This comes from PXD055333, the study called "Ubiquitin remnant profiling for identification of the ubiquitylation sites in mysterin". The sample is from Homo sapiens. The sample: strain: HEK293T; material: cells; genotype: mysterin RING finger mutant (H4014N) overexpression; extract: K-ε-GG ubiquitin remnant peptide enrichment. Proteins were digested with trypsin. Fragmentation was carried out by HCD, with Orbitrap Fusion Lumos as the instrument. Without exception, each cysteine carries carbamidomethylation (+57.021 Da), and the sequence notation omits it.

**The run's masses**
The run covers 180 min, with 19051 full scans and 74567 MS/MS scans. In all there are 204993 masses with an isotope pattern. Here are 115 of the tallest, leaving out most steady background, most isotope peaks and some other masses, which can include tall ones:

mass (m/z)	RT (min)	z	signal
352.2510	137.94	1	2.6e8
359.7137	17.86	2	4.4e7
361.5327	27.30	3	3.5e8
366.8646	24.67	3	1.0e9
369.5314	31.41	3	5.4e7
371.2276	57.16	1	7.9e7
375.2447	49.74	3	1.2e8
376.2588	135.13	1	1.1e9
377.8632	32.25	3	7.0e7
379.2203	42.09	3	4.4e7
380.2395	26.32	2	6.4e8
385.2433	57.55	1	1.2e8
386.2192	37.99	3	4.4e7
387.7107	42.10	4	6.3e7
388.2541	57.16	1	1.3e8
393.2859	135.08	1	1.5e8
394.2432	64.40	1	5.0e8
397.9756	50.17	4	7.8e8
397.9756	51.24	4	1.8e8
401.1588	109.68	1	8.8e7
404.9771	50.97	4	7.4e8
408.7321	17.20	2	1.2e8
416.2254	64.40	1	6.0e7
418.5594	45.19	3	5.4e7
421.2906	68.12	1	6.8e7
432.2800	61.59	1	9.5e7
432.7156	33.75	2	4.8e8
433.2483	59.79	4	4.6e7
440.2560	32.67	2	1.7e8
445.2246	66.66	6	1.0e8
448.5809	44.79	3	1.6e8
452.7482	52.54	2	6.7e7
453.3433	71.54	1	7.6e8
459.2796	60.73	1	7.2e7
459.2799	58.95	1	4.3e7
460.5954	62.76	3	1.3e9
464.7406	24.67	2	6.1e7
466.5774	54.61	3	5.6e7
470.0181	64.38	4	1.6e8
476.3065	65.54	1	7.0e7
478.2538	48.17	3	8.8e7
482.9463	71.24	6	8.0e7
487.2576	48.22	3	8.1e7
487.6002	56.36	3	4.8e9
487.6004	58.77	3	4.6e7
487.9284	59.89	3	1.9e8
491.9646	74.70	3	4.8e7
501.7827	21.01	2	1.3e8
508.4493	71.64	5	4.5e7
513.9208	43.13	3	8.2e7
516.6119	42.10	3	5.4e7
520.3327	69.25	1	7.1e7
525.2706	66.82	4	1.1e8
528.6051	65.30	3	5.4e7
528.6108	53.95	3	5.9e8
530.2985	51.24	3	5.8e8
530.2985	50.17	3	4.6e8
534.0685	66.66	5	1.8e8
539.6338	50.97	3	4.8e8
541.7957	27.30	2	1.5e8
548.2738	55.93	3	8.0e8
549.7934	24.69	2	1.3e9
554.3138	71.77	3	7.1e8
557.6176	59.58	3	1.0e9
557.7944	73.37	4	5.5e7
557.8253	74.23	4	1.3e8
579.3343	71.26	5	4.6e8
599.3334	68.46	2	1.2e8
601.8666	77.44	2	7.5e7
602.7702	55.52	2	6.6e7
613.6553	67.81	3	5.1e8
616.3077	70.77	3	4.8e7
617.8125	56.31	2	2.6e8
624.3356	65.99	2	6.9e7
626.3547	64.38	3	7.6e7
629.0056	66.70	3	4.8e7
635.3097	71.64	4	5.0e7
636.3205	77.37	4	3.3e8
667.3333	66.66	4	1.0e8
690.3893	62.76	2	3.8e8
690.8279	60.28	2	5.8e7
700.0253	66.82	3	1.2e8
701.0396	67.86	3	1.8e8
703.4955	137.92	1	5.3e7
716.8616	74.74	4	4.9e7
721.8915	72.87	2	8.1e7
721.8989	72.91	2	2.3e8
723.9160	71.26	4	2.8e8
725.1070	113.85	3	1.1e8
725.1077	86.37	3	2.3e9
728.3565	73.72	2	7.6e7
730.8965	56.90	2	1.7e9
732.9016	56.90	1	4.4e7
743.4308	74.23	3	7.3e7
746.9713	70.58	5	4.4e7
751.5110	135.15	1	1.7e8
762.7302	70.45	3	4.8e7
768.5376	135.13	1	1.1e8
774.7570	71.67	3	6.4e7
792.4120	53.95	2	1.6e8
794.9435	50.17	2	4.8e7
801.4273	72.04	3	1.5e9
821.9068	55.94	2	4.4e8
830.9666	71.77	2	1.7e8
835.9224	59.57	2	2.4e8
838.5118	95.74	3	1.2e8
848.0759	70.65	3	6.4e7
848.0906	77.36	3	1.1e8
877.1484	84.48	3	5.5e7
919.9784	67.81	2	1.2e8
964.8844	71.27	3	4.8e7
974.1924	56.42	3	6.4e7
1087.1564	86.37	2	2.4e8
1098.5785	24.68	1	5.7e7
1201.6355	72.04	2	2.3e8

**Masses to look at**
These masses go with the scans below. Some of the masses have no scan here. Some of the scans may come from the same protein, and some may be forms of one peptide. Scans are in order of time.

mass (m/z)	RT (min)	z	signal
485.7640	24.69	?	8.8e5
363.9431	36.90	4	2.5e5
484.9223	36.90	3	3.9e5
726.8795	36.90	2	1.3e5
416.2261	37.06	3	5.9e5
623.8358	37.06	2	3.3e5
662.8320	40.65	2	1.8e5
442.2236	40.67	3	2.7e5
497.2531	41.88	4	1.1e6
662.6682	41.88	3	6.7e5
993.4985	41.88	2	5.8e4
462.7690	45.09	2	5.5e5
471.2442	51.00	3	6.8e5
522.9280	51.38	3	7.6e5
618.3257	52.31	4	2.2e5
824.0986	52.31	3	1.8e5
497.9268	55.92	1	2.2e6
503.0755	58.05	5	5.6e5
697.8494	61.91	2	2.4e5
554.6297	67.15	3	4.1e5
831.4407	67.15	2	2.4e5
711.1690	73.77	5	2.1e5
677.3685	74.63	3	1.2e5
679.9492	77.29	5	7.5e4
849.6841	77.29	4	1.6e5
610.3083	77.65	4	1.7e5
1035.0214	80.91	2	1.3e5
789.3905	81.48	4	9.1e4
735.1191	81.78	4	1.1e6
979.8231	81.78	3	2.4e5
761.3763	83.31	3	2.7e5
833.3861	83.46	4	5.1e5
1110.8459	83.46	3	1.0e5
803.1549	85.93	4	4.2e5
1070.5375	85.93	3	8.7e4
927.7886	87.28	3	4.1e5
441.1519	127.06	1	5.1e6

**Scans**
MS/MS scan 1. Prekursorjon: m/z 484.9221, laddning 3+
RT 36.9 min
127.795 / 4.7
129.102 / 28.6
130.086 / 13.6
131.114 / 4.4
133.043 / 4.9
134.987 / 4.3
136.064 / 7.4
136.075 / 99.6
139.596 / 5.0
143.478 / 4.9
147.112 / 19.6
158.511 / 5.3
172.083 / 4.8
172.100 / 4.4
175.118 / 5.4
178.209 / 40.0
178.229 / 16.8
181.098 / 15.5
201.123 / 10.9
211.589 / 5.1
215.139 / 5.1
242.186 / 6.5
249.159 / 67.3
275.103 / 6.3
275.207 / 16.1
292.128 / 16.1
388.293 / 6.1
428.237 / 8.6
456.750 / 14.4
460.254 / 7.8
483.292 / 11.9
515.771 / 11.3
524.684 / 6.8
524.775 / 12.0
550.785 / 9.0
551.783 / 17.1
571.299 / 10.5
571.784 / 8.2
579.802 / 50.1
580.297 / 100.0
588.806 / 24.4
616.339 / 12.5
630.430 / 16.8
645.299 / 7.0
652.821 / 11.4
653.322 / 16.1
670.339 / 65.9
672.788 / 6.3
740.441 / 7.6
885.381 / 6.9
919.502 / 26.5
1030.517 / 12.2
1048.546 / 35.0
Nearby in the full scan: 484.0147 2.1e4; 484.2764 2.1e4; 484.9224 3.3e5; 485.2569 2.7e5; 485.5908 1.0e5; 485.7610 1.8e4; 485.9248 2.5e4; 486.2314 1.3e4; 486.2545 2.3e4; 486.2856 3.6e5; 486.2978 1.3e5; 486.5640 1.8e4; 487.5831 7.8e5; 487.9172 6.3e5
Labelled peaks: {"y1 +K": 147.112, "y2 +K": 275.207, "y3 +L": 388.293, "y4 +K[+114.0429]": 630.430, "y6 +CE": 919.502, "y6++": 460.254, "y7 +E": 1048.546, "y7++": 524.775, "y8++ +Q": 588.806, "y9++ +Y": 670.339, "y1-H2O": 129.102, "y1-NH3": 130.086, "y7-H2O++": 515.771, "y8-H2O++": 579.802, "y8-NH3++": 580.297, "a2": 249.159, "internal LK": 242.186, "internal YQ": 292.128, "internal CEK[+114.0429]L": 645.299, "immonium C(cam)": 133.043, "immonium Y": 136.075}
Candidate: LYQECEK[+114.0429]LKK
How sure: 99%
Protein: Heat shock protein 105 kDa (HSPH1, Q92598) (or a close relative)

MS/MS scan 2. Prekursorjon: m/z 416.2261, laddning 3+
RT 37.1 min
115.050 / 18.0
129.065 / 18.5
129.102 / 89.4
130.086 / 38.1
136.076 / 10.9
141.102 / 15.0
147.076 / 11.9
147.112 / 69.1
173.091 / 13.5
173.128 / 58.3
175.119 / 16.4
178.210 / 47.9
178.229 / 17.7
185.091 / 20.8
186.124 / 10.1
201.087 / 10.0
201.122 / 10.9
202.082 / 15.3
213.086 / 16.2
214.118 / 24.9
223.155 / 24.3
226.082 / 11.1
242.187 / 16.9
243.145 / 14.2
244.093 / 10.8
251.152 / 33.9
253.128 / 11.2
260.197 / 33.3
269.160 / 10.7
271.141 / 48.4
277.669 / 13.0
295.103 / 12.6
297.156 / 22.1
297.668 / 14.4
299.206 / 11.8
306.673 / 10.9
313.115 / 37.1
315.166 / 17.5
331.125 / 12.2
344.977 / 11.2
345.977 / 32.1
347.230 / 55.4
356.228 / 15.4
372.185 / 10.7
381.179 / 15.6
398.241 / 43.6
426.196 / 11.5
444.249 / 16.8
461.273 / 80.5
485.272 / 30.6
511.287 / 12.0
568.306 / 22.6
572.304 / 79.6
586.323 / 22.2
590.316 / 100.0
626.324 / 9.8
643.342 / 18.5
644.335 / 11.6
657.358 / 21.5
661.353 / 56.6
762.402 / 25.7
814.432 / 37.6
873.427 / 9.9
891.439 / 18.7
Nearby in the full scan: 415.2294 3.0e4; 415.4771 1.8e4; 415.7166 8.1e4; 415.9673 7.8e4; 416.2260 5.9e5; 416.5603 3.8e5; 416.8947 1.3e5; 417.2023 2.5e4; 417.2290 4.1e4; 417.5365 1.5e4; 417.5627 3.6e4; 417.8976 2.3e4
Labelled peaks: {"y1 +K": 147.112, "y2 +L": 260.197, "y3 +S": 347.230, "y4 +N": 461.273, "y5 +E": 590.316, "y6 +A": 661.353, "y7 +T": 762.402, "y8 +E": 891.439, "b2 +LK[+114.0429]": 356.228, "b3 +E": 485.272, "b4 +T": 586.323, "b5 +A": 657.358, "y1-H2O": 129.102, "y1-NH3": 130.086, "y2-H2O": 242.187, "y4-NH3": 444.249, "y5-H2O": 572.304, "y6-H2O": 643.342, "y8-H2O": 873.427, "b4-H2O": 568.306, "internal TA": 173.091, "internal SL-CO": 173.128, "internal AE": 201.087, "internal SL": 201.122, "internal NS": 202.082, "internal EN-H2O": 226.082, "internal EN": 244.093, "internal NSL-H2O": 297.156, "internal ENS-H2O": 313.115, "internal NSL": 315.166, "internal ENS": 331.125}
Candidate: LK[+114.0429]ETAENSLK
How sure: 99%
Protein: Heat shock protein 105 kDa (HSPH1, Q92598)

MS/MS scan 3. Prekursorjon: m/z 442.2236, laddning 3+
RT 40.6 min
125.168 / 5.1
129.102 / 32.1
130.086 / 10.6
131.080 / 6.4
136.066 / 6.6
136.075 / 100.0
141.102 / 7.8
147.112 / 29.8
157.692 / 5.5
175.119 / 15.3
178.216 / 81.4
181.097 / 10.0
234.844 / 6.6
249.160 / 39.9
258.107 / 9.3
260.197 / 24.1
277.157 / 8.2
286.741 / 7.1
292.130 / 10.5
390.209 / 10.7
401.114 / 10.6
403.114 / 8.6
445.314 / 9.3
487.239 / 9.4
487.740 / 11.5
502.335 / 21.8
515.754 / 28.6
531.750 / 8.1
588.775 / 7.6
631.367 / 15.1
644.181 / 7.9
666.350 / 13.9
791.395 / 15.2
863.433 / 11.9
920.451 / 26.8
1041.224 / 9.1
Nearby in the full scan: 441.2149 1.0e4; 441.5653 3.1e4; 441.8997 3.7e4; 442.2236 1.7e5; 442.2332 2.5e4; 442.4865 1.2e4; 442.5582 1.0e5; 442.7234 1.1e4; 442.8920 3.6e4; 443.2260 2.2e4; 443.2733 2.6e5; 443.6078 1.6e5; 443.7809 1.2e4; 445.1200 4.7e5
Relative to scan 1, the neutral mass is about 128.10 Da lighter. Shared peaks include scan 1's y1. Shifted by that mass: scan 1's y3 to 260.197 (y2 here), y4 to 502.335 (y3 here), y6 to 791.395 (y5 here), y7 to 920.451 (y6 here).
Labelled peaks: {"y1 +K": 147.112, "y2 +L": 260.197, "y3 +K[+114.0429]": 502.335, "y4 +E": 631.367, "y5 +C": 791.395, "y6 +E": 920.451, "b2 +LY": 277.157, "y1-H2O": 129.102, "y1-NH3": 130.086, "y7-H2O++": 515.754, "a2": 249.160, "internal QE": 258.107, "internal YQ": 292.130, "immonium Y": 136.075}
Candidate: LYQECEK[+114.0429]LK
How sure: 99%
Protein: Heat shock protein 105 kDa (HSPH1, Q92598) (or a close relative)

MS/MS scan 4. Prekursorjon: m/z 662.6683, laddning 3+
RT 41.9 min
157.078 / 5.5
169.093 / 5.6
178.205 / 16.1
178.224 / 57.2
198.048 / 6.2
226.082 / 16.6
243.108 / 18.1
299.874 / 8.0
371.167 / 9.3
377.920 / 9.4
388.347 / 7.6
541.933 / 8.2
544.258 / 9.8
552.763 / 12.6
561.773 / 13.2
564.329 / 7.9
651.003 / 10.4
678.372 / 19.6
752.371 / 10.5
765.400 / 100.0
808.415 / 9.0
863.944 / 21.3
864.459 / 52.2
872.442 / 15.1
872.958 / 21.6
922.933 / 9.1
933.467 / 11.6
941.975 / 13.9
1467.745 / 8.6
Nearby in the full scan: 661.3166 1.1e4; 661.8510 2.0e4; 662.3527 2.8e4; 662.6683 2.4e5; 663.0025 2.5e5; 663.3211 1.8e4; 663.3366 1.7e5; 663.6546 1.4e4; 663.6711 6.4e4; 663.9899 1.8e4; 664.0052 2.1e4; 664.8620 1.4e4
Labelled peaks: {"y3 +FK[+114.0429]R": 564.329, "y4 +N": 678.372, "y5 +S": 765.400, "y6 +V": 864.459, "y13++": 808.415, "y14++ +Q": 872.442, "b2 +NQ": 243.108, "b3 +Q": 371.167, "b10++": 561.773, "y14-NH3++": 863.944, "b2-NH3": 226.082, "b10-H2O++": 552.763}
Candidate: NQQITHANNTVSNFK[+114.0429]R
How sure: 90%
Protein: Heat shock protein 105 kDa (HSPH1, Q92598)

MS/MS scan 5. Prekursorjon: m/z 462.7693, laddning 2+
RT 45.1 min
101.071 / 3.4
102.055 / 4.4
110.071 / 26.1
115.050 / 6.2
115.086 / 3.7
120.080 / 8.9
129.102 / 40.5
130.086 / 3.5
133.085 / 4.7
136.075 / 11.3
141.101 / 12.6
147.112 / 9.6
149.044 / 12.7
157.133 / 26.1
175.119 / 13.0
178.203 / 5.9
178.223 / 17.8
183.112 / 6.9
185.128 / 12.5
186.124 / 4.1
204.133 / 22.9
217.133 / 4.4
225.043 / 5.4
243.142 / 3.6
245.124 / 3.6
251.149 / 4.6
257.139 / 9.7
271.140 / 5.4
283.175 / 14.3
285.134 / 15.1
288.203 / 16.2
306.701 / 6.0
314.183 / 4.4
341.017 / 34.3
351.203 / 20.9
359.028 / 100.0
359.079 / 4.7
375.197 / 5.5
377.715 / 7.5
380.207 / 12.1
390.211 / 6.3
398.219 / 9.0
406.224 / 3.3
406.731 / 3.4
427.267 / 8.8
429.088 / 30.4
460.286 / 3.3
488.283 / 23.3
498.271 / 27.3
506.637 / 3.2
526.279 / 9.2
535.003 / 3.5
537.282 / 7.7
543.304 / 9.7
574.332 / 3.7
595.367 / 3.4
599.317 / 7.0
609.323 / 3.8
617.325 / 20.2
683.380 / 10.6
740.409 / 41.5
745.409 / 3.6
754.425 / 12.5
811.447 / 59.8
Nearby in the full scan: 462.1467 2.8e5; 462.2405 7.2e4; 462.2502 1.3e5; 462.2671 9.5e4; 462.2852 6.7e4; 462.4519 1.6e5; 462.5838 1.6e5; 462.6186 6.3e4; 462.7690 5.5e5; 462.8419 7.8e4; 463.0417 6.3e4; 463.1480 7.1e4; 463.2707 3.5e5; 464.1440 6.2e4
Labelled peaks: {"y1 +K": 147.112, "y2 +G": 204.133, "y3 +F": 351.203, "y4 +F": 498.271, "y5 +K[+114.0429]": 740.409, "y6 +A": 811.447, "y6++": 406.224, "b2 +IA": 185.128, "b3 +K[+114.0429]": 427.267, "b4 +F": 574.332, "y1-H2O": 129.102, "y1-NH3": 130.086, "y2-H2O": 186.124, "a2": 157.133, "internal K[+114.0429]FF": 537.282, "immonium F": 120.080}
Candidate: IAK[+114.0429]FFGK
How sure: 99%
Protein: Heat shock protein 105 kDa (HSPH1, Q92598)

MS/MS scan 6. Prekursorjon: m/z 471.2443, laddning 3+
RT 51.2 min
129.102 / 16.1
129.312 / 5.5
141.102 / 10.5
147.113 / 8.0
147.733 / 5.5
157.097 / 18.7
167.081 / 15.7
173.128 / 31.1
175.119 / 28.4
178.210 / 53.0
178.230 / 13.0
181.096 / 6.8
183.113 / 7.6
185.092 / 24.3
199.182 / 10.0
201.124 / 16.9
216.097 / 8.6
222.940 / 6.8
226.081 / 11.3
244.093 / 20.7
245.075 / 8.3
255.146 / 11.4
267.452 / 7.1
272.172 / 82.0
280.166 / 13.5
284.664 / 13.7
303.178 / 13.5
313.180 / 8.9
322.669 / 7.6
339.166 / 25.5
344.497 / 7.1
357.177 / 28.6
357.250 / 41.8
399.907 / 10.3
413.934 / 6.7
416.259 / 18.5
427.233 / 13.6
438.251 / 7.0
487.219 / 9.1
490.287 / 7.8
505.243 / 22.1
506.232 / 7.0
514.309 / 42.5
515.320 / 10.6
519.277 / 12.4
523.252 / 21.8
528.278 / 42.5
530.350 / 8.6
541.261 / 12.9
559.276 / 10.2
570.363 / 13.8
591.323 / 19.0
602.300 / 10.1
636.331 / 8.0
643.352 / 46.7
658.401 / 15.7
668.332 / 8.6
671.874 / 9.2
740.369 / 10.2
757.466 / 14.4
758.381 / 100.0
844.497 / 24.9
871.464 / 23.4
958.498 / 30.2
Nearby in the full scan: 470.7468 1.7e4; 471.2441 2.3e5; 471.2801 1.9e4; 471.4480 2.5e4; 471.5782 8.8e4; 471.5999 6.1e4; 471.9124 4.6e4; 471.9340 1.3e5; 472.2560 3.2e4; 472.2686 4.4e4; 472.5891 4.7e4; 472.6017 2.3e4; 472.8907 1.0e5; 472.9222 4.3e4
Labelled peaks: {"y1 +R": 175.119, "y2 +P": 272.172, "y3 +K[+114.0429]": 514.309, "y4 +E": 643.352, "y5 +D": 758.381, "y6 +L": 871.464, "y7 +S": 958.498, "y8++ +P": 528.278, "b2 +QD": 244.093, "b3 +L": 357.177, "b5 +PS": 541.261, "y2-NH3": 255.146, "y5-H2O": 740.369, "y6-H2O++": 427.233, "y8-H2O++": 519.277, "b2-H2O": 226.081, "b3-H2O": 339.166, "b5-H2O": 523.252, "b6-H2O": 636.331, "a2": 216.097, "internal PS-CO": 157.097, "internal PS-H2O": 167.081, "internal SL-CO": 173.128, "internal SL-H2O": 183.113, "internal PS": 185.092, "internal SL": 201.124, "internal DE": 245.075}
Candidate: QDLPSLDEK[+114.0429]PR
How sure: 99%
Protein: Heat shock protein 105 kDa (HSPH1, Q92598)

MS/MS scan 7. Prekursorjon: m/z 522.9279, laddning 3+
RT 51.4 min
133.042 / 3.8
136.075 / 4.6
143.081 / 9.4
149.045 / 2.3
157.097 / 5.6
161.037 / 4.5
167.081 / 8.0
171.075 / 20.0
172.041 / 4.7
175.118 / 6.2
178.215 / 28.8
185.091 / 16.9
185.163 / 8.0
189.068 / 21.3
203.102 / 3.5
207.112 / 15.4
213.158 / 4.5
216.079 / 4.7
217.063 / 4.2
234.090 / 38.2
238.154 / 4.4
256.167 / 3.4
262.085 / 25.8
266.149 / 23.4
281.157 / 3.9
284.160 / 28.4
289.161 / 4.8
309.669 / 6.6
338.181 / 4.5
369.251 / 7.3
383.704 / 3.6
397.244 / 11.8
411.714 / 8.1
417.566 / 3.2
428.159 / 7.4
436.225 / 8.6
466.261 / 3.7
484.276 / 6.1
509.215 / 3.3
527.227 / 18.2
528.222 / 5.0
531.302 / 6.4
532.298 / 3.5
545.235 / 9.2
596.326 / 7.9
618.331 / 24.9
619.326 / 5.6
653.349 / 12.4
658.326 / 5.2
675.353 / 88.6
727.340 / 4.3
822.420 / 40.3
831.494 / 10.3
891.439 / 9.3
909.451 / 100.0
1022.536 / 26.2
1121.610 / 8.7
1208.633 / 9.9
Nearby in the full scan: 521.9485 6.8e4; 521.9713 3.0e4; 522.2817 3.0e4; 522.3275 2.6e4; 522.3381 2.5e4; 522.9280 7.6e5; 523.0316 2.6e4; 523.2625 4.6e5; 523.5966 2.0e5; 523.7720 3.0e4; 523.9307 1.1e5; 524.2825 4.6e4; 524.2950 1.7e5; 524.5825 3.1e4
Labelled peaks: {"y1 +R": 175.118, "y2 +N": 289.161, "y3 +K[+114.0429]": 531.302, "y4 +S": 618.331, "y4++": 309.669, "y5 +G": 675.353, "y5++": 338.181, "y6 +F": 822.420, "y6++": 411.714, "y7 +S": 909.451, "y8 +I": 1022.536, "y9 +V": 1121.610, "y10 +S": 1208.633, "y11++ +P": 653.349, "b2 +CT": 262.085, "b5 +PSV": 545.235, "b6 +I": 658.326, "y7-H2O": 891.439, "b4-H2O": 428.159, "b5-H2O": 527.227, "b7-H2O": 727.340, "a1": 133.042, "a2": 234.090, "internal PS-CO": 157.097, "internal PS-H2O": 167.081, "internal PS": 185.091, "internal VI-CO": 185.163, "internal VI": 213.158, "internal PSV-H2O": 266.149, "internal PSV": 284.160, "internal PSVI": 397.244, "internal PSVIS": 484.276}
Candidate: CTPSVISFGSK[+114.0429]NR
How sure: 99%
Protein: Heat shock protein 105 kDa (HSPH1, Q92598)

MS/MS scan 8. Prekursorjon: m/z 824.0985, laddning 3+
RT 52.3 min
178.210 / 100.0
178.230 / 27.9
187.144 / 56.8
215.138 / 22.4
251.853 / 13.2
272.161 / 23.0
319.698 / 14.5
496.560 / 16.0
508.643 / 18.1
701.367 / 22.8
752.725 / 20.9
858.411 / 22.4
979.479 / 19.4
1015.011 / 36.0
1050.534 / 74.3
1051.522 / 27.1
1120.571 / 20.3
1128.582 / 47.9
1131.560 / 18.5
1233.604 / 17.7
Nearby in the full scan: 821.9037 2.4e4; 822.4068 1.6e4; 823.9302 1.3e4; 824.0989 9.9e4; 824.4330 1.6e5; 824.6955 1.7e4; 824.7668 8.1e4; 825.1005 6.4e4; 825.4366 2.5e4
Labelled peaks: {"y10": 1131.560, "y15++": 858.411, "y16++ +K[+114.0429]": 979.479, "y17++ +A": 1015.011, "y18++ +A": 1050.534, "y20++ +GV": 1128.582, "y20+++": 752.725, "b2 +TI": 215.138, "b3 +G": 272.161, "a2": 187.144}
Candidate: TIGVAAK[+114.0429]NQQITHANNTVSNFK
How sure: 90%
Protein: Heat shock protein 105 kDa (HSPH1, Q92598)

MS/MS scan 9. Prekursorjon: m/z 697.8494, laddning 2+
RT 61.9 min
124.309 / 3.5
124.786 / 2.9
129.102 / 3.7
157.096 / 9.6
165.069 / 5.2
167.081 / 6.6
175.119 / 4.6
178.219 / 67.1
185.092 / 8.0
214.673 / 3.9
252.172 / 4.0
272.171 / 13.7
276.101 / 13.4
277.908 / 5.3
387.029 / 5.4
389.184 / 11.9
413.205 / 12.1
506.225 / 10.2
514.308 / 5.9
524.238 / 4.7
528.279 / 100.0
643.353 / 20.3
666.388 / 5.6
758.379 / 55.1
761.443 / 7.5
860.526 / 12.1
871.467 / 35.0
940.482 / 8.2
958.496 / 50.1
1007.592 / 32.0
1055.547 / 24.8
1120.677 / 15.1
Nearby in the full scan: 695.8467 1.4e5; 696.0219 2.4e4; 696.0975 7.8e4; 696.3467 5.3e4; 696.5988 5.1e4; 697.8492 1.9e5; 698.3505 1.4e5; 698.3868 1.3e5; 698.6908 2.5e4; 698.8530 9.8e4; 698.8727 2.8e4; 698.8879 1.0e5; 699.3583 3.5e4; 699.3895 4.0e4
Relative to scan 6, this peptide measures about 17.03 Da lighter. The peaks in common include that scan's y1, y2, y3, y4, y5, y6, y7 and y8++. Shifted by that mass: scan 6's b5 to 524.238.
Labelled peaks: {"y1 +R": 175.119, "y2 +P": 272.171, "y3 +K[+114.0429]": 514.308, "y4 +E": 643.353, "y5 +D": 758.379, "y6 +L": 871.467, "y7 +S": 958.496, "y8 +P": 1055.547, "y8++": 528.279, "b5": 524.238, "y7-H2O": 940.482, "b5-H2O": 506.225, "internal PS-CO": 157.096, "internal PS-H2O": 167.081, "internal PS": 185.092, "internal DLPS": 413.205}
Candidate: [-17.0265]-QDLPSLDEK[+114.0429]PR
How sure: 99%
Protein: Heat shock protein 105 kDa (HSPH1, Q92598)

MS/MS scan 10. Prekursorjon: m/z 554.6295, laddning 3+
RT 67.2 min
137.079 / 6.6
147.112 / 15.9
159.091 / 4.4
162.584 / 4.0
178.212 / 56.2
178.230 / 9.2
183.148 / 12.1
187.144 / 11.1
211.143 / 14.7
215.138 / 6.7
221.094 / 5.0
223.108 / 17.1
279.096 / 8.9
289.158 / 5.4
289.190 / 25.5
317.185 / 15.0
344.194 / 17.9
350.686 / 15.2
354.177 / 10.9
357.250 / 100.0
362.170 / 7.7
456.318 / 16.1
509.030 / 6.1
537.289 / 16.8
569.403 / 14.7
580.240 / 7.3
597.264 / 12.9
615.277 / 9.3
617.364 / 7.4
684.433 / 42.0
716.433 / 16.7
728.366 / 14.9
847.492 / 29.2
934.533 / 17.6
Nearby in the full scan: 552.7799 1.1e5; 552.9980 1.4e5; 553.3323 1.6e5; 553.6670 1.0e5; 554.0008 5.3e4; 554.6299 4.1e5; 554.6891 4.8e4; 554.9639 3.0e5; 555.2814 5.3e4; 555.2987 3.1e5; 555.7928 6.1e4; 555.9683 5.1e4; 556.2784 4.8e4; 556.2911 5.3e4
Labelled peaks: {"y1 +K": 147.112, "y3 +PL": 357.250, "y4 +V": 456.318, "y5 +L": 569.403, "y6 +D": 684.433, "y7 +Y": 847.492, "y8 +S": 934.533, "b4": 615.277, "b5 +L": 728.366, "b2-H2O": 354.177, "b4-H2O": 597.264, "a2": 344.194, "internal PL-CO": 183.148, "internal PL": 211.143, "internal YD": 279.096}
Candidate: EK[+114.0429]ENLSYDLVPLK
How sure: 99%
Protein: Heat shock protein 105 kDa (HSPH1, Q92598)

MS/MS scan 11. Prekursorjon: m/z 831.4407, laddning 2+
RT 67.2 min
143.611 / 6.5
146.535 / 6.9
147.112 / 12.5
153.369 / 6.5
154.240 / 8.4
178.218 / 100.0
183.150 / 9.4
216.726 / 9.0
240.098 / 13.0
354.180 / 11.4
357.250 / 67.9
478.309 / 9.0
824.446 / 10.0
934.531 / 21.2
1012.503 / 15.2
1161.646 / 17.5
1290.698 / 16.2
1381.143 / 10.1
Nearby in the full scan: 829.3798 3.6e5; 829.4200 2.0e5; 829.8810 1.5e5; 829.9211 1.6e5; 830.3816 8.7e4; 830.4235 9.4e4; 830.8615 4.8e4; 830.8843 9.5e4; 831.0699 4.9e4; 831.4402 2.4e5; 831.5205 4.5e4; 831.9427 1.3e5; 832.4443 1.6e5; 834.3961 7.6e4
The same neutral mass as scan 10, at another charge and at about the same time. Recurring here: that scan's y1, y3 and y8.
Labelled peaks: {"y1 +K": 147.112, "y3 +PL": 357.250, "y8": 934.531, "y10 +NL": 1161.646, "y11 +E": 1290.698, "b2-H2O": 354.180}
Candidate: EK[+114.0429]ENLSYDLVPLK
How sure: 90%
Protein: Heat shock protein 105 kDa (HSPH1, Q92598)

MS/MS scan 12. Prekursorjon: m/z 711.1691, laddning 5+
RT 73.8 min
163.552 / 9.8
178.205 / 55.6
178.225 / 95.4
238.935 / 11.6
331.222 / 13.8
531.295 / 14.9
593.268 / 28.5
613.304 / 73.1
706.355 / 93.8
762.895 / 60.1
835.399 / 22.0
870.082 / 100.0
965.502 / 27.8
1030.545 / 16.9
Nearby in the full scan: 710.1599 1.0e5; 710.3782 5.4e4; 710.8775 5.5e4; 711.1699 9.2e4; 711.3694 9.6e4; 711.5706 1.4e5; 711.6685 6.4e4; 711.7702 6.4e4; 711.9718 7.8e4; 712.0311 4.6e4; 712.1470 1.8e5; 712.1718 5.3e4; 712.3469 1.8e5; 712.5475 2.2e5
Labelled peaks: {"y2 +RR": 331.222, "y4 +AE": 531.295, "y10++": 613.304, "y12++ +SV": 706.355, "y13++ +I": 762.895}
Candidate: LK[+114.0429]ETAENSLKKPVTDCVISVPSFFTDAERR
How sure: 20%
Not ruled out: LKETAENSLKK[+114.0429]PVTDCVISVPSFFTDAERR (confidence 20%); LKETAENSLK[+114.0429]KPVTDCVISVPSFFTDAERR (confidence 20%)
Protein: Heat shock protein 105 kDa (HSPH1, Q92598), if the peptide is right

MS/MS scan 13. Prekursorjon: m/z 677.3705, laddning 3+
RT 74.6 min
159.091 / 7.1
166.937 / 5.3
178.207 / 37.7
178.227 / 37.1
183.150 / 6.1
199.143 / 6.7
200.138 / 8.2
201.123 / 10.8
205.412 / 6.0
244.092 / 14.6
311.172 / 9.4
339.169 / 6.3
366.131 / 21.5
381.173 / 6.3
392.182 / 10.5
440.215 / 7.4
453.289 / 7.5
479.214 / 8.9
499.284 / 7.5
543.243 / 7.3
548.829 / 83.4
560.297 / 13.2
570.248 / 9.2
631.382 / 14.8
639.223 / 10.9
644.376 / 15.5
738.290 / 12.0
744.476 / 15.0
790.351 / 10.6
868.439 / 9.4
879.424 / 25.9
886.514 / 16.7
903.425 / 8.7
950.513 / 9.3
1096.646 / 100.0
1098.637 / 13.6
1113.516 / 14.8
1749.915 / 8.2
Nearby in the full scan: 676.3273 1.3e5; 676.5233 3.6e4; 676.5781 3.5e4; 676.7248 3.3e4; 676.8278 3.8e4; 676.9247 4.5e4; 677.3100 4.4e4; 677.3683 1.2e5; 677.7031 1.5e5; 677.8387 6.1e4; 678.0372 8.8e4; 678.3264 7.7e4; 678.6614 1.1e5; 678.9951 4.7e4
Labelled peaks: {"y7": 644.376, "y8 +K[+114.0429]": 886.514, "y10 +PL": 1096.646, "y10++": 548.829, "b2 +EN": 244.092, "y4-NH3++": 200.138, "b3-H2O": 339.169, "internal SYD": 366.131, "internal YDL": 392.182, "internal LSYD": 479.214}
Candidate: ENLSYDLVPLK[+114.0429]NGGVGIK
How sure: 35%
Not ruled out: ENLSYDLVPLKNGGVGIK[+114.0429] (confidence 25%)
Protein: Heat shock protein 105 kDa (HSPH1, Q92598), if the peptide is right

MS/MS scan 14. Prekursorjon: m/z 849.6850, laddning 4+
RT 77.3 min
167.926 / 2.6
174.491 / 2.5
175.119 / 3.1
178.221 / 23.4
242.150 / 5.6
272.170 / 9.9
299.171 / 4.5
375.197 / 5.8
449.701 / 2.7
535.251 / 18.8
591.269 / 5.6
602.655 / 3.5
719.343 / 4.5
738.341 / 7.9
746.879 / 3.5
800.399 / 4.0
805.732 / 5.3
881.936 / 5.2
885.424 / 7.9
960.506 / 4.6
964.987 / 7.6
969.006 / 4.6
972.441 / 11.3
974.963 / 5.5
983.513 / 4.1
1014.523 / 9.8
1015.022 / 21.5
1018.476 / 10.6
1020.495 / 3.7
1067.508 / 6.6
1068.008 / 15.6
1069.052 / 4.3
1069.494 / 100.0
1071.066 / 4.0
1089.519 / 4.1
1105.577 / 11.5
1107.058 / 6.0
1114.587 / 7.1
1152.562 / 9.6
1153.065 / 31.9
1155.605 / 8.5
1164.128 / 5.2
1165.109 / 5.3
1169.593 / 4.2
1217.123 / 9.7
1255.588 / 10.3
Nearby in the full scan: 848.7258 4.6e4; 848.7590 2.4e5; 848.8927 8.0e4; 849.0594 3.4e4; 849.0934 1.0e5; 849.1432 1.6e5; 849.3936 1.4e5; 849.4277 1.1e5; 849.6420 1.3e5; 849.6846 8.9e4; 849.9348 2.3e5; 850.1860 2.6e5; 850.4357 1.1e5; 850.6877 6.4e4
Labelled peaks: {"y1 +R": 175.119, "y3 +AE": 375.197, "y5 +TD": 591.269, "y6 +F": 738.341, "y7 +F": 885.424, "y8 +S": 972.441, "y9 +P": 1069.494, "y9++": 535.251, "y11 +SV": 1255.588, "y18++": 1020.495, "b16++": 964.987, "b17++ +V": 1014.523, "b18++ +I": 1071.066, "b19++ +S": 1114.587, "b20++ +V": 1164.128, "b19-H2O++": 1105.577, "b20-NH3++": 1155.605, "b17++ iso1": 1015.022}
Candidate: LK[+114.0429]ETAENSLKKPVTDCVISVPSFFTDAER
How sure: 45%
Not ruled out: LKETAENSLK[+114.0429]KPVTDCVISVPSFFTDAER (confidence 25%); LKETAENSLKK[+114.0429]PVTDCVISVPSFFTDAER (confidence 20%)
Protein: Heat shock protein 105 kDa (HSPH1, Q92598)

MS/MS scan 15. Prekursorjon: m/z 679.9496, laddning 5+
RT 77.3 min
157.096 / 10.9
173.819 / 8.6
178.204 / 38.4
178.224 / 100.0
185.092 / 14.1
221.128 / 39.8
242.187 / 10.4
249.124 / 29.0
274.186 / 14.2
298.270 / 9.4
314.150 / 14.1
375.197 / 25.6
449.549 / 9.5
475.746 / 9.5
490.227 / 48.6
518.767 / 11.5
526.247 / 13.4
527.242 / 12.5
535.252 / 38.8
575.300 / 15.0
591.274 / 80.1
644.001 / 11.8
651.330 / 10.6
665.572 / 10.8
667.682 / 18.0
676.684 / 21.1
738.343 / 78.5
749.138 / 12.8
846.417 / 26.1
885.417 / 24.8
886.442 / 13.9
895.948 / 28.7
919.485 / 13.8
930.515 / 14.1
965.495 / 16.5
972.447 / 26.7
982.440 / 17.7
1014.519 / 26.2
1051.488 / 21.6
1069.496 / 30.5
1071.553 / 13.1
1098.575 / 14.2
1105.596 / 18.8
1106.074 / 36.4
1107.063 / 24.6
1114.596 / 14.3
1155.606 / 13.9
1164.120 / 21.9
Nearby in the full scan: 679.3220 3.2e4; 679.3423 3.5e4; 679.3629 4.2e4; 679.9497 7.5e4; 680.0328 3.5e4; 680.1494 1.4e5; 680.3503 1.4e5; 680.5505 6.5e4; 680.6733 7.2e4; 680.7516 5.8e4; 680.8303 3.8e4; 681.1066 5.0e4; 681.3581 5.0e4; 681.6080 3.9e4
Labelled peaks: {"y3 +AER": 375.197, "y4 +D": 490.227, "y5 +T": 591.274, "y6 +F": 738.343, "y7 +F": 885.417, "y8 +S": 972.447, "y9 +P": 1069.496, "y9++": 535.252, "b2 +LK": 242.187, "b17++": 1014.519, "b17+++": 676.684, "b19++ +IS": 1114.596, "b20++ +V": 1164.120, "y9-H2O": 1051.488, "y9-H2O++": 526.247, "b19-H2O++": 1105.596, "b19-NH3++": 1106.074, "b20-NH3++": 1155.606, "internal PS-CO": 157.096, "internal PS": 185.092, "internal FT-CO": 221.128, "internal FT": 249.124}
Candidate: LKETAENSLK[+114.0429]KPVTDCVISVPSFFTDAER
How sure: 60%
Not ruled out: LKETAENSLKK[+114.0429]PVTDCVISVPSFFTDAER (confidence 20%); LK[+114.0429]ETAENSLKKPVTDCVISVPSFFTDAER (confidence 10%)
Protein: Heat shock protein 105 kDa (HSPH1, Q92598)

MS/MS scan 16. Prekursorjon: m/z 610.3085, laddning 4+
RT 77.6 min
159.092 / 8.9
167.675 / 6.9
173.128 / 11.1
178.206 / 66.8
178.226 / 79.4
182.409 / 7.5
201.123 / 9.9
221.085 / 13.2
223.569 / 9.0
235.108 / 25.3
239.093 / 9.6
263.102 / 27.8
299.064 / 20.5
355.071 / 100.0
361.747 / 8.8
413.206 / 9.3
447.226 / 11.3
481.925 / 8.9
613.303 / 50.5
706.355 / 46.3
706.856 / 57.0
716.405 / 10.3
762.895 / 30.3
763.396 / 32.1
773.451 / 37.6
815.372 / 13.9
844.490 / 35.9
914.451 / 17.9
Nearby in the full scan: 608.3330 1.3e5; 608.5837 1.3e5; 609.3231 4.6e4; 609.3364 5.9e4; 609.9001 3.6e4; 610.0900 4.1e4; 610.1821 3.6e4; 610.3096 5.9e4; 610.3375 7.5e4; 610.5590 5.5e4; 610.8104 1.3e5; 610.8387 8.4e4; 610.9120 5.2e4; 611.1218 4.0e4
Labelled peaks: {"y10++": 613.303, "y12++ +SV": 706.355, "y13++ +I": 762.895, "b6": 815.372, "b7 +V": 914.451, "internal PVTD": 413.206, "y12++ iso1": 706.856, "y13++ iso1": 763.396}
Candidate: K[+114.0429]PVTDCVISVPSFFTDAERR
How sure: 60%
Protein: Heat shock protein 105 kDa (HSPH1, Q92598), if the peptide is right

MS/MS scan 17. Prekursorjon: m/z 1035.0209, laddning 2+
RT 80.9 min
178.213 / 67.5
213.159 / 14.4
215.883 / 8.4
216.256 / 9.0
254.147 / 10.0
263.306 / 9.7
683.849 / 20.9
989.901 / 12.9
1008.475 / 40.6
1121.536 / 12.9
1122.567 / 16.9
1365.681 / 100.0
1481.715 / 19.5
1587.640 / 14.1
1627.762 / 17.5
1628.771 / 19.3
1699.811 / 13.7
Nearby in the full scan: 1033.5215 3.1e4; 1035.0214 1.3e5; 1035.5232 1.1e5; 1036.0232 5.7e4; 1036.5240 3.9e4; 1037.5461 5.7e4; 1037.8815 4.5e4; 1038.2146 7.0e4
Labelled peaks: {"y8": 1008.475, "y9 +L": 1121.536, "y11 +PF": 1365.681, "y13 +FD": 1627.762, "b2 +VL": 213.159, "y13 iso1": 1628.771}
Candidate: VLGTAFDPFLGGK[+114.0429]NFDEK
How sure: 65%
Not ruled out: VLGTAFDPFLGGKNFDEK[+114.0429] (confidence 20%)
Protein: Heat shock protein 105 kDa (HSPH1, Q92598)

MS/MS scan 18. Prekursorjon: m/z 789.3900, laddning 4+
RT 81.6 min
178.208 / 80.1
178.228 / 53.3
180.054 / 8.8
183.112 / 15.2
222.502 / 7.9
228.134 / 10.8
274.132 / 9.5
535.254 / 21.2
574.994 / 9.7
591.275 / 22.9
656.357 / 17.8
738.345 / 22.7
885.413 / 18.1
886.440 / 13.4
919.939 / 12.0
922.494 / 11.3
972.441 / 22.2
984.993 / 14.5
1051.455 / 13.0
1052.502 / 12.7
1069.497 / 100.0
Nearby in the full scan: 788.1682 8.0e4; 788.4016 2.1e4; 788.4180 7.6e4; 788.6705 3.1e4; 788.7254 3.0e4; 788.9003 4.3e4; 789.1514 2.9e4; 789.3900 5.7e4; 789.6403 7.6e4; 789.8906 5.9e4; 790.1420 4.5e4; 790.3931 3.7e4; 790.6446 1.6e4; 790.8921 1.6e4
Labelled peaks: {"y5": 591.275, "y6 +F": 738.345, "y7 +F": 885.413, "y8 +S": 972.441, "y9 +P": 1069.497, "y9++": 535.254, "b11++": 656.357, "b17-H2O++": 984.993}
Candidate: ETAENSLK[+114.0429]KPVTDCVISVPSFFTDAER
How sure: 30%
Not ruled out: ETAENSLKK[+114.0429]PVTDCVISVPSFFTDAER (confidence 30%)
Protein: Heat shock protein 105 kDa (HSPH1, Q92598), if the peptide is right

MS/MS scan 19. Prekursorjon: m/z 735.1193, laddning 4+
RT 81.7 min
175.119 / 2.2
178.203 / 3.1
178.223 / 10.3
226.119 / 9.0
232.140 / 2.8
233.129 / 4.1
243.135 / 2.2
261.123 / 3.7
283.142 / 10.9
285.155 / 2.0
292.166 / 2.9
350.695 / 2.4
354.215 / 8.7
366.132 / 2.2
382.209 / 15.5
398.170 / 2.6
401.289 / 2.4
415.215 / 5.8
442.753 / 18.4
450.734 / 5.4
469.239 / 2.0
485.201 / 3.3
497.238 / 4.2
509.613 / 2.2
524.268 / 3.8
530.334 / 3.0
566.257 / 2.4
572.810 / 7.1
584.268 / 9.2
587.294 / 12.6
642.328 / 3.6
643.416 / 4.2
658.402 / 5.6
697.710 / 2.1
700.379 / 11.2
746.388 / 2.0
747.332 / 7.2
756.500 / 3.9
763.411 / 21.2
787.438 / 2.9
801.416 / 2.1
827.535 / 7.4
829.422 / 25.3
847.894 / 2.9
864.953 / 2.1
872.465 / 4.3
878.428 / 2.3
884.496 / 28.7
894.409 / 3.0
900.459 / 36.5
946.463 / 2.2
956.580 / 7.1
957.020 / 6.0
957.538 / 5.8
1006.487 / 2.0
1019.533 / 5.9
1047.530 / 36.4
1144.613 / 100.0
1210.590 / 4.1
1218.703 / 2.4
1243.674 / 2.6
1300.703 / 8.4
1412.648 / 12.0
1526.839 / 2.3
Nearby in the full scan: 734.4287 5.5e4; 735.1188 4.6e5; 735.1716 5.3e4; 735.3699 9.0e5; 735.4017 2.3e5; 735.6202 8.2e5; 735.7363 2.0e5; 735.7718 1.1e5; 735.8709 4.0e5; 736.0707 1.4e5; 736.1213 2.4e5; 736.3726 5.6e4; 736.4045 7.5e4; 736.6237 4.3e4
Labelled peaks: {"y1 +R": 175.119, "y2 +G": 232.140, "y5 +AK[+114.0429]I": 658.402, "y6 +E": 787.438, "y7 +P": 884.496, "y7++": 442.753, "y9 +PY": 1144.613, "y9++": 572.810, "y9+++": 382.209, "y10 +V": 1243.674, "y11 +G": 1300.703, "y13++ +PQ": 763.411, "b5": 587.294, "b6 +L": 700.379, "b6++": 350.695, "b7 +E": 829.422, "b7++": 415.215, "b8 +A": 900.459, "b8++": 450.734, "b9 +F": 1047.530, "b9++": 524.268, "b10 +Y": 1210.590, "b12 +SD": 1412.648, "b15++ +PQG": 847.894, "a8": 872.465, "a9": 1019.533, "internal PQ": 226.119, "internal PY-CO": 233.129, "internal EL": 243.135, "internal PY": 261.123, "internal PQG": 283.142, "internal QGV": 285.155, "internal YSD": 366.132, "internal FYS": 398.170, "internal PQGVPY": 642.328}
Candidate: RGPFELEAFYSDPQGVPYPEAK[+114.0429]IGR
How sure: 99%
Protein: Heat shock protein 105 kDa (HSPH1, Q92598)

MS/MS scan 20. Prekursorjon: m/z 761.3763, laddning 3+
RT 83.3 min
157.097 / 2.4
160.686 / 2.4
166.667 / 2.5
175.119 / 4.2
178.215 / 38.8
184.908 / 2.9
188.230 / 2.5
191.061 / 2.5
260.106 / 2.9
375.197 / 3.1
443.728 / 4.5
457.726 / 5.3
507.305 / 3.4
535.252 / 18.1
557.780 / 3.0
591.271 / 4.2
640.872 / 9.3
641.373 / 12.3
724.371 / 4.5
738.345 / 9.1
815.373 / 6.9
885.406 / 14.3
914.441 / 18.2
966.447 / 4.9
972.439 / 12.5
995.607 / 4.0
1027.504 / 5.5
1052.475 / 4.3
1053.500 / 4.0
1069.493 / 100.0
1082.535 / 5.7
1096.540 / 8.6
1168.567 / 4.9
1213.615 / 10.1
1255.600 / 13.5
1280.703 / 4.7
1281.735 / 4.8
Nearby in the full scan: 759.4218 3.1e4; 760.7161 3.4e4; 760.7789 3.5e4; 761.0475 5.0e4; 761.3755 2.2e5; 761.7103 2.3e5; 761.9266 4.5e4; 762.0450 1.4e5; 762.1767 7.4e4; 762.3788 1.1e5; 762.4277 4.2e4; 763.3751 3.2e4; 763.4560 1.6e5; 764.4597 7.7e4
Labelled peaks: {"y1 +R": 175.119, "y3 +AE": 375.197, "y5 +TD": 591.271, "y6 +F": 738.345, "y7 +F": 885.406, "y8 +S": 972.439, "y9 +P": 1069.493, "y9++": 535.252, "y10 +V": 1168.567, "y11 +S": 1255.600, "b6": 815.373, "b7 +V": 914.441, "b7++": 457.726, "b8 +I": 1027.504, "b9++ +S": 557.780, "b10 +V": 1213.615, "y9-NH3": 1052.475, "b9-H2O": 1096.540, "internal CV": 260.106}
Candidate: K[+114.0429]PVTDCVISVPSFFTDAER
How sure: 99%
Protein: Heat shock protein 105 kDa (HSPH1, Q92598)

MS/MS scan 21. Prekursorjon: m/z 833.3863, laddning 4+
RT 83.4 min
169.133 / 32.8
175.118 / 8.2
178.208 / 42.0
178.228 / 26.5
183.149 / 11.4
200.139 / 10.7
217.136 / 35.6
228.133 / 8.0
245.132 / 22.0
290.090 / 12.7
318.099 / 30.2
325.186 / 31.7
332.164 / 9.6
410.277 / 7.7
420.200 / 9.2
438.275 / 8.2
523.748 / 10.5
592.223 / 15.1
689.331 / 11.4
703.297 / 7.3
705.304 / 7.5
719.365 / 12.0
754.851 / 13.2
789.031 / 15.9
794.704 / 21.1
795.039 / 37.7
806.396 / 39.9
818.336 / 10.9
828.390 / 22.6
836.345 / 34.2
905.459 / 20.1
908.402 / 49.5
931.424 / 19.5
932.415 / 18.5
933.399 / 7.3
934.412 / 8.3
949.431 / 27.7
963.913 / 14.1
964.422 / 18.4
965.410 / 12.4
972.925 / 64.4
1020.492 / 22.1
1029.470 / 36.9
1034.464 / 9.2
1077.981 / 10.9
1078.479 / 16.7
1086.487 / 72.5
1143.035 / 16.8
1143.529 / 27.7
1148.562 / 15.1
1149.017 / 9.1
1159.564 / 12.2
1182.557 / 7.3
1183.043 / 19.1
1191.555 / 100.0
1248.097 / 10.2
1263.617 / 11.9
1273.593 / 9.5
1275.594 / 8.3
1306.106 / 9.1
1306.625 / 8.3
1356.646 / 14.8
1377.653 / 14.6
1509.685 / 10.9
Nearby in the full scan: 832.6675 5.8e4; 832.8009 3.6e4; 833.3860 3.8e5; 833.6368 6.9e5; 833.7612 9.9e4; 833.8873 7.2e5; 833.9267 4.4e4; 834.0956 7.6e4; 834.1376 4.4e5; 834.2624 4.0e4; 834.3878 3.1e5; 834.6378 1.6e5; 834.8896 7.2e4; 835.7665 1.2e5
Labelled peaks: {"y1 +R": 175.118, "y3 +MN": 420.200, "y5 +GK[+114.0429]": 719.365, "y6 +S": 806.396, "y7 +V": 905.459, "y8 +D": 1020.492, "y10 +DK": 1263.617, "y11 +N": 1377.653, "y11++": 689.331, "y12++ +M": 754.851, "y13++ +F": 828.390, "y14++ +C": 908.402, "y15++ +E": 972.925, "y16++ +I": 1029.470, "y17++ +N": 1086.487, "y18++ +L": 1143.035, "y19++ +P": 1191.555, "y19+++": 794.704, "y20++ +L": 1248.097, "b2 +LM": 245.132, "b3 +S": 332.164, "b8": 836.345, "b9 +L": 949.431, "b11 +PL": 1159.564, "b12 +N": 1273.593, "y15-H2O++": 963.913, "y15-NH3++": 964.422, "y17-NH3++": 1077.981, "y19-H2O++": 1182.557, "y19-NH3++": 1183.043, "b8-H2O": 818.336, "b9-H2O": 931.424, "b9-NH3": 932.415, "a2": 217.136, "internal LN-CO": 200.139, "internal LN": 228.133, "internal PLN": 325.186, "internal LPLN": 438.275, "y19+++ iso1": 795.039, "y17-NH3++ iso1": 1078.479, "y18++ iso1": 1143.529}
Candidate: LMSSNSTDLPLNIECFMNDKDVSGK[+114.0429]MNR
How sure: 99%
Protein: Heat shock protein 105 kDa (HSPH1, Q92598)

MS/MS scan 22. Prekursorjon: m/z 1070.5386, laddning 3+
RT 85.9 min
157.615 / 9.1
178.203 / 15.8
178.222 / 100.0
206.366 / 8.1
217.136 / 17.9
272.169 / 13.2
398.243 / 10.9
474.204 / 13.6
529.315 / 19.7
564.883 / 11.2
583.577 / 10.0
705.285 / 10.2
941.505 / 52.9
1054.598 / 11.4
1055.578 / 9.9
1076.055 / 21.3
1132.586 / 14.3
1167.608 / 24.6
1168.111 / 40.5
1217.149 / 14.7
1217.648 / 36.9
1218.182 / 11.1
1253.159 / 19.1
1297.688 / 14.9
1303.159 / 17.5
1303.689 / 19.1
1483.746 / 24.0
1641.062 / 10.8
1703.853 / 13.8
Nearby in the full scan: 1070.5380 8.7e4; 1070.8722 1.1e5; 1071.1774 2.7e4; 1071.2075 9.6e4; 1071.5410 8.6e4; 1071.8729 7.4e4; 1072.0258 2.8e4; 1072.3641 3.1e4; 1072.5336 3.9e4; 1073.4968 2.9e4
Labelled peaks: {"y2 +PR": 272.169, "y4 +EK": 529.315, "y8": 941.505, "y9 +L": 1054.598, "y11 +QD": 1297.688, "y19++": 1167.608, "y20++ +V": 1217.149, "y22++ +TA": 1303.159, "b4": 474.204, "a2": 217.136, "internal VALN": 398.243, "y19++ iso1": 1168.111, "y20++ iso1": 1217.648}
Candidate: LMNDMTAVALNYGIYK[+114.0429]QDLPSLDEKPR
How sure: 90%
Protein: Heat shock protein 105 kDa (HSPH1, Q92598)

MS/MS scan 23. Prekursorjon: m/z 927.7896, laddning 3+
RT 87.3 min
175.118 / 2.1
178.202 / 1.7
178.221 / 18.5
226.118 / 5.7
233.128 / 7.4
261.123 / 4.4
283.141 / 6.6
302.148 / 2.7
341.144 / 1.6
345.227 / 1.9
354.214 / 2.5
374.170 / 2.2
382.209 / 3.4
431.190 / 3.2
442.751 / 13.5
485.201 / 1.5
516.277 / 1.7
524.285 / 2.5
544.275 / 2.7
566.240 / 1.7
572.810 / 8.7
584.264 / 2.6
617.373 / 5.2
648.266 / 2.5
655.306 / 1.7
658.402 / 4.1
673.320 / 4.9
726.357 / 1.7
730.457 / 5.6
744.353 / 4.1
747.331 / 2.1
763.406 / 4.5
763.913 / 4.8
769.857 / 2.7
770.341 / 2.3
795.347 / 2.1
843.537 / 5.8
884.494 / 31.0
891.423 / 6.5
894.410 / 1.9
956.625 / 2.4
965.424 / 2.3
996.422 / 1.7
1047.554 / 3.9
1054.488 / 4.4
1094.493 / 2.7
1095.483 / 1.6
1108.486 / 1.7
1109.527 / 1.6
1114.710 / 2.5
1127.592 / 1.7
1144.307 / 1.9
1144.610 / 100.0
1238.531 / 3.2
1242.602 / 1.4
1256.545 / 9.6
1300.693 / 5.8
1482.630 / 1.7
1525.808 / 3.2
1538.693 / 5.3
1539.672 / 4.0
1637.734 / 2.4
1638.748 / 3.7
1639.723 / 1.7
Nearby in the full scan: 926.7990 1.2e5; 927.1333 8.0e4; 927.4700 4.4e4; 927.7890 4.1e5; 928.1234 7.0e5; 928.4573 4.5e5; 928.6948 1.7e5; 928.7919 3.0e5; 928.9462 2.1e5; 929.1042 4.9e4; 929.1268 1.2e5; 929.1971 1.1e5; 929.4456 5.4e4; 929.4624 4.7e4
Against scan 19, this peptide measures about 156.10 Da lighter. Recurring here: that scan's y1, y5, y7, y7++, y9, y9++, y11 and y13++. Moved by the same mass: that scan's b5 to 431.190 (b4 here), b6 to 544.275 (b5 here), b7 to 673.320 (b6 here), b8 to 744.353 (b7 here), b9 to 891.423 (b8 here).
Labelled peaks: {"y1 +R": 175.118, "y3 +IG": 345.227, "y5 +AK[+114.0429]": 658.402, "y7 +PE": 884.494, "y7++": 442.751, "y8 +Y": 1047.554, "y8++": 524.285, "y9 +P": 1144.610, "y9++": 572.810, "y11 +GV": 1300.693, "y13 +PQ": 1525.808, "y13++": 763.406, "b3 +GPF": 302.148, "b4 +E": 431.190, "b5 +L": 544.275, "b6 +E": 673.320, "b7 +A": 744.353, "b8 +F": 891.423, "b9 +Y": 1054.488, "b11 +SD": 1256.545, "b14 +PQG": 1538.693, "b15 +V": 1637.734, "y9-NH3": 1127.592, "b6-H2O": 655.306, "b7-H2O": 726.357, "b11-H2O": 1238.531, "a5": 516.277, "internal PQ": 226.118, "internal PY-CO": 233.128, "internal PY": 261.123, "internal PQG": 283.141, "internal DPQ": 341.144, "internal PFE": 374.170, "internal PQGV": 382.209, "y13++ iso1": 763.913, "b15 iso1": 1638.748}
Candidate: GPFELEAFYSDPQGVPYPEAK[+114.0429]IGR
How sure: 99%
Protein: Heat shock protein 105 kDa (HSPH1, Q92598)

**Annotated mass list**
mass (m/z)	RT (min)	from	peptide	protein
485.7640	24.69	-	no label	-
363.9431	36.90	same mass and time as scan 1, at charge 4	LYQECEK[+114.0429]LKK	HSPH1 (or a close relative)
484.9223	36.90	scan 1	LYQECEK[+114.0429]LKK	HSPH1 (or a close relative)
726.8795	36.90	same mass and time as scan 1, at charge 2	LYQECEK[+114.0429]LKK	HSPH1 (or a close relative)
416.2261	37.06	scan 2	LK[+114.0429]ETAENSLK	HSPH1
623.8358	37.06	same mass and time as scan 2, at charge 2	LK[+114.0429]ETAENSLK	HSPH1
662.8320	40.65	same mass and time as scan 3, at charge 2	LYQECEK[+114.0429]LK	HSPH1 (or a close relative)
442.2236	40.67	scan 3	LYQECEK[+114.0429]LK	HSPH1 (or a close relative)
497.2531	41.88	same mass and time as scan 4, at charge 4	NQQITHANNTVSNFK[+114.0429]R	HSPH1
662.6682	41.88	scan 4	NQQITHANNTVSNFK[+114.0429]R	HSPH1
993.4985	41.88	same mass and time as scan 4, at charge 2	NQQITHANNTVSNFK[+114.0429]R	HSPH1
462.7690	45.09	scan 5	IAK[+114.0429]FFGK	HSPH1
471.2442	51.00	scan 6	QDLPSLDEK[+114.0429]PR	HSPH1
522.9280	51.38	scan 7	CTPSVISFGSK[+114.0429]NR	HSPH1
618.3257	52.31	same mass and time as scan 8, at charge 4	TIGVAAK[+114.0429]NQQITHANNTVSNFK	HSPH1
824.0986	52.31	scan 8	TIGVAAK[+114.0429]NQQITHANNTVSNFK	HSPH1
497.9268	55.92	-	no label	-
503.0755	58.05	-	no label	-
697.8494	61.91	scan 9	[-17.0265]-QDLPSLDEK[+114.0429]PR	HSPH1
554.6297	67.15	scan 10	EK[+114.0429]ENLSYDLVPLK	HSPH1
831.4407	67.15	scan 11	EK[+114.0429]ENLSYDLVPLK	HSPH1
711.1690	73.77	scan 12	LK[+114.0429]ETAENSLKKPVTDCVISVPSFFTDAERR (only a guess)	HSPH1, if the peptide is right
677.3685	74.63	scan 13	ENLSYDLVPLK[+114.0429]NGGVGIK (only a guess)	HSPH1, if the peptide is right
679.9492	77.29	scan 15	LKETAENSLK[+114.0429]KPVTDCVISVPSFFTDAER (site uncertain)	HSPH1
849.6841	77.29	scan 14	LK[+114.0429]ETAENSLKKPVTDCVISVPSFFTDAER (site uncertain)	HSPH1
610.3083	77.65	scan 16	K[+114.0429]PVTDCVISVPSFFTDAERR (uncertain)	HSPH1, if the peptide is right
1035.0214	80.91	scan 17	VLGTAFDPFLGGK[+114.0429]NFDEK (site uncertain)	HSPH1
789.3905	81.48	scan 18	ETAENSLK[+114.0429]KPVTDCVISVPSFFTDAER (only a guess)	HSPH1, if the peptide is right
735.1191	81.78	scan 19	RGPFELEAFYSDPQGVPYPEAK[+114.0429]IGR	HSPH1
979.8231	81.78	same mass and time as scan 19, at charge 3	RGPFELEAFYSDPQGVPYPEAK[+114.0429]IGR	HSPH1
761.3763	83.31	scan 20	K[+114.0429]PVTDCVISVPSFFTDAER	HSPH1
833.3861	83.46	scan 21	LMSSNSTDLPLNIECFMNDKDVSGK[+114.0429]MNR	HSPH1
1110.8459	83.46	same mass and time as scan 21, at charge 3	LMSSNSTDLPLNIECFMNDKDVSGK[+114.0429]MNR	HSPH1
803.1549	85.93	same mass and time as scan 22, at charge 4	LMNDMTAVALNYGIYK[+114.0429]QDLPSLDEKPR	HSPH1
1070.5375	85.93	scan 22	LMNDMTAVALNYGIYK[+114.0429]QDLPSLDEKPR	HSPH1
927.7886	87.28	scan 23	GPFELEAFYSDPQGVPYPEAK[+114.0429]IGR	HSPH1
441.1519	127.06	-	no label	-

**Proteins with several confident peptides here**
- Scans 1, 2, 3, 4, 5, 6, 7, 8, 9, 10, 11, 14, 15, 17, 19, 20, 21, 22 and 23: 16 peptides of Heat shock protein 105 kDa (HSPH1, Q92598). These scans cover residues 34-69, 83-95, 125-153, 170-196, 222-239, 266-303, 354-360 and 437-461 of its 858 residues. 2 of the peptides could also come from a close relative. Scans 12, 13, 16 and 18 may belong here too.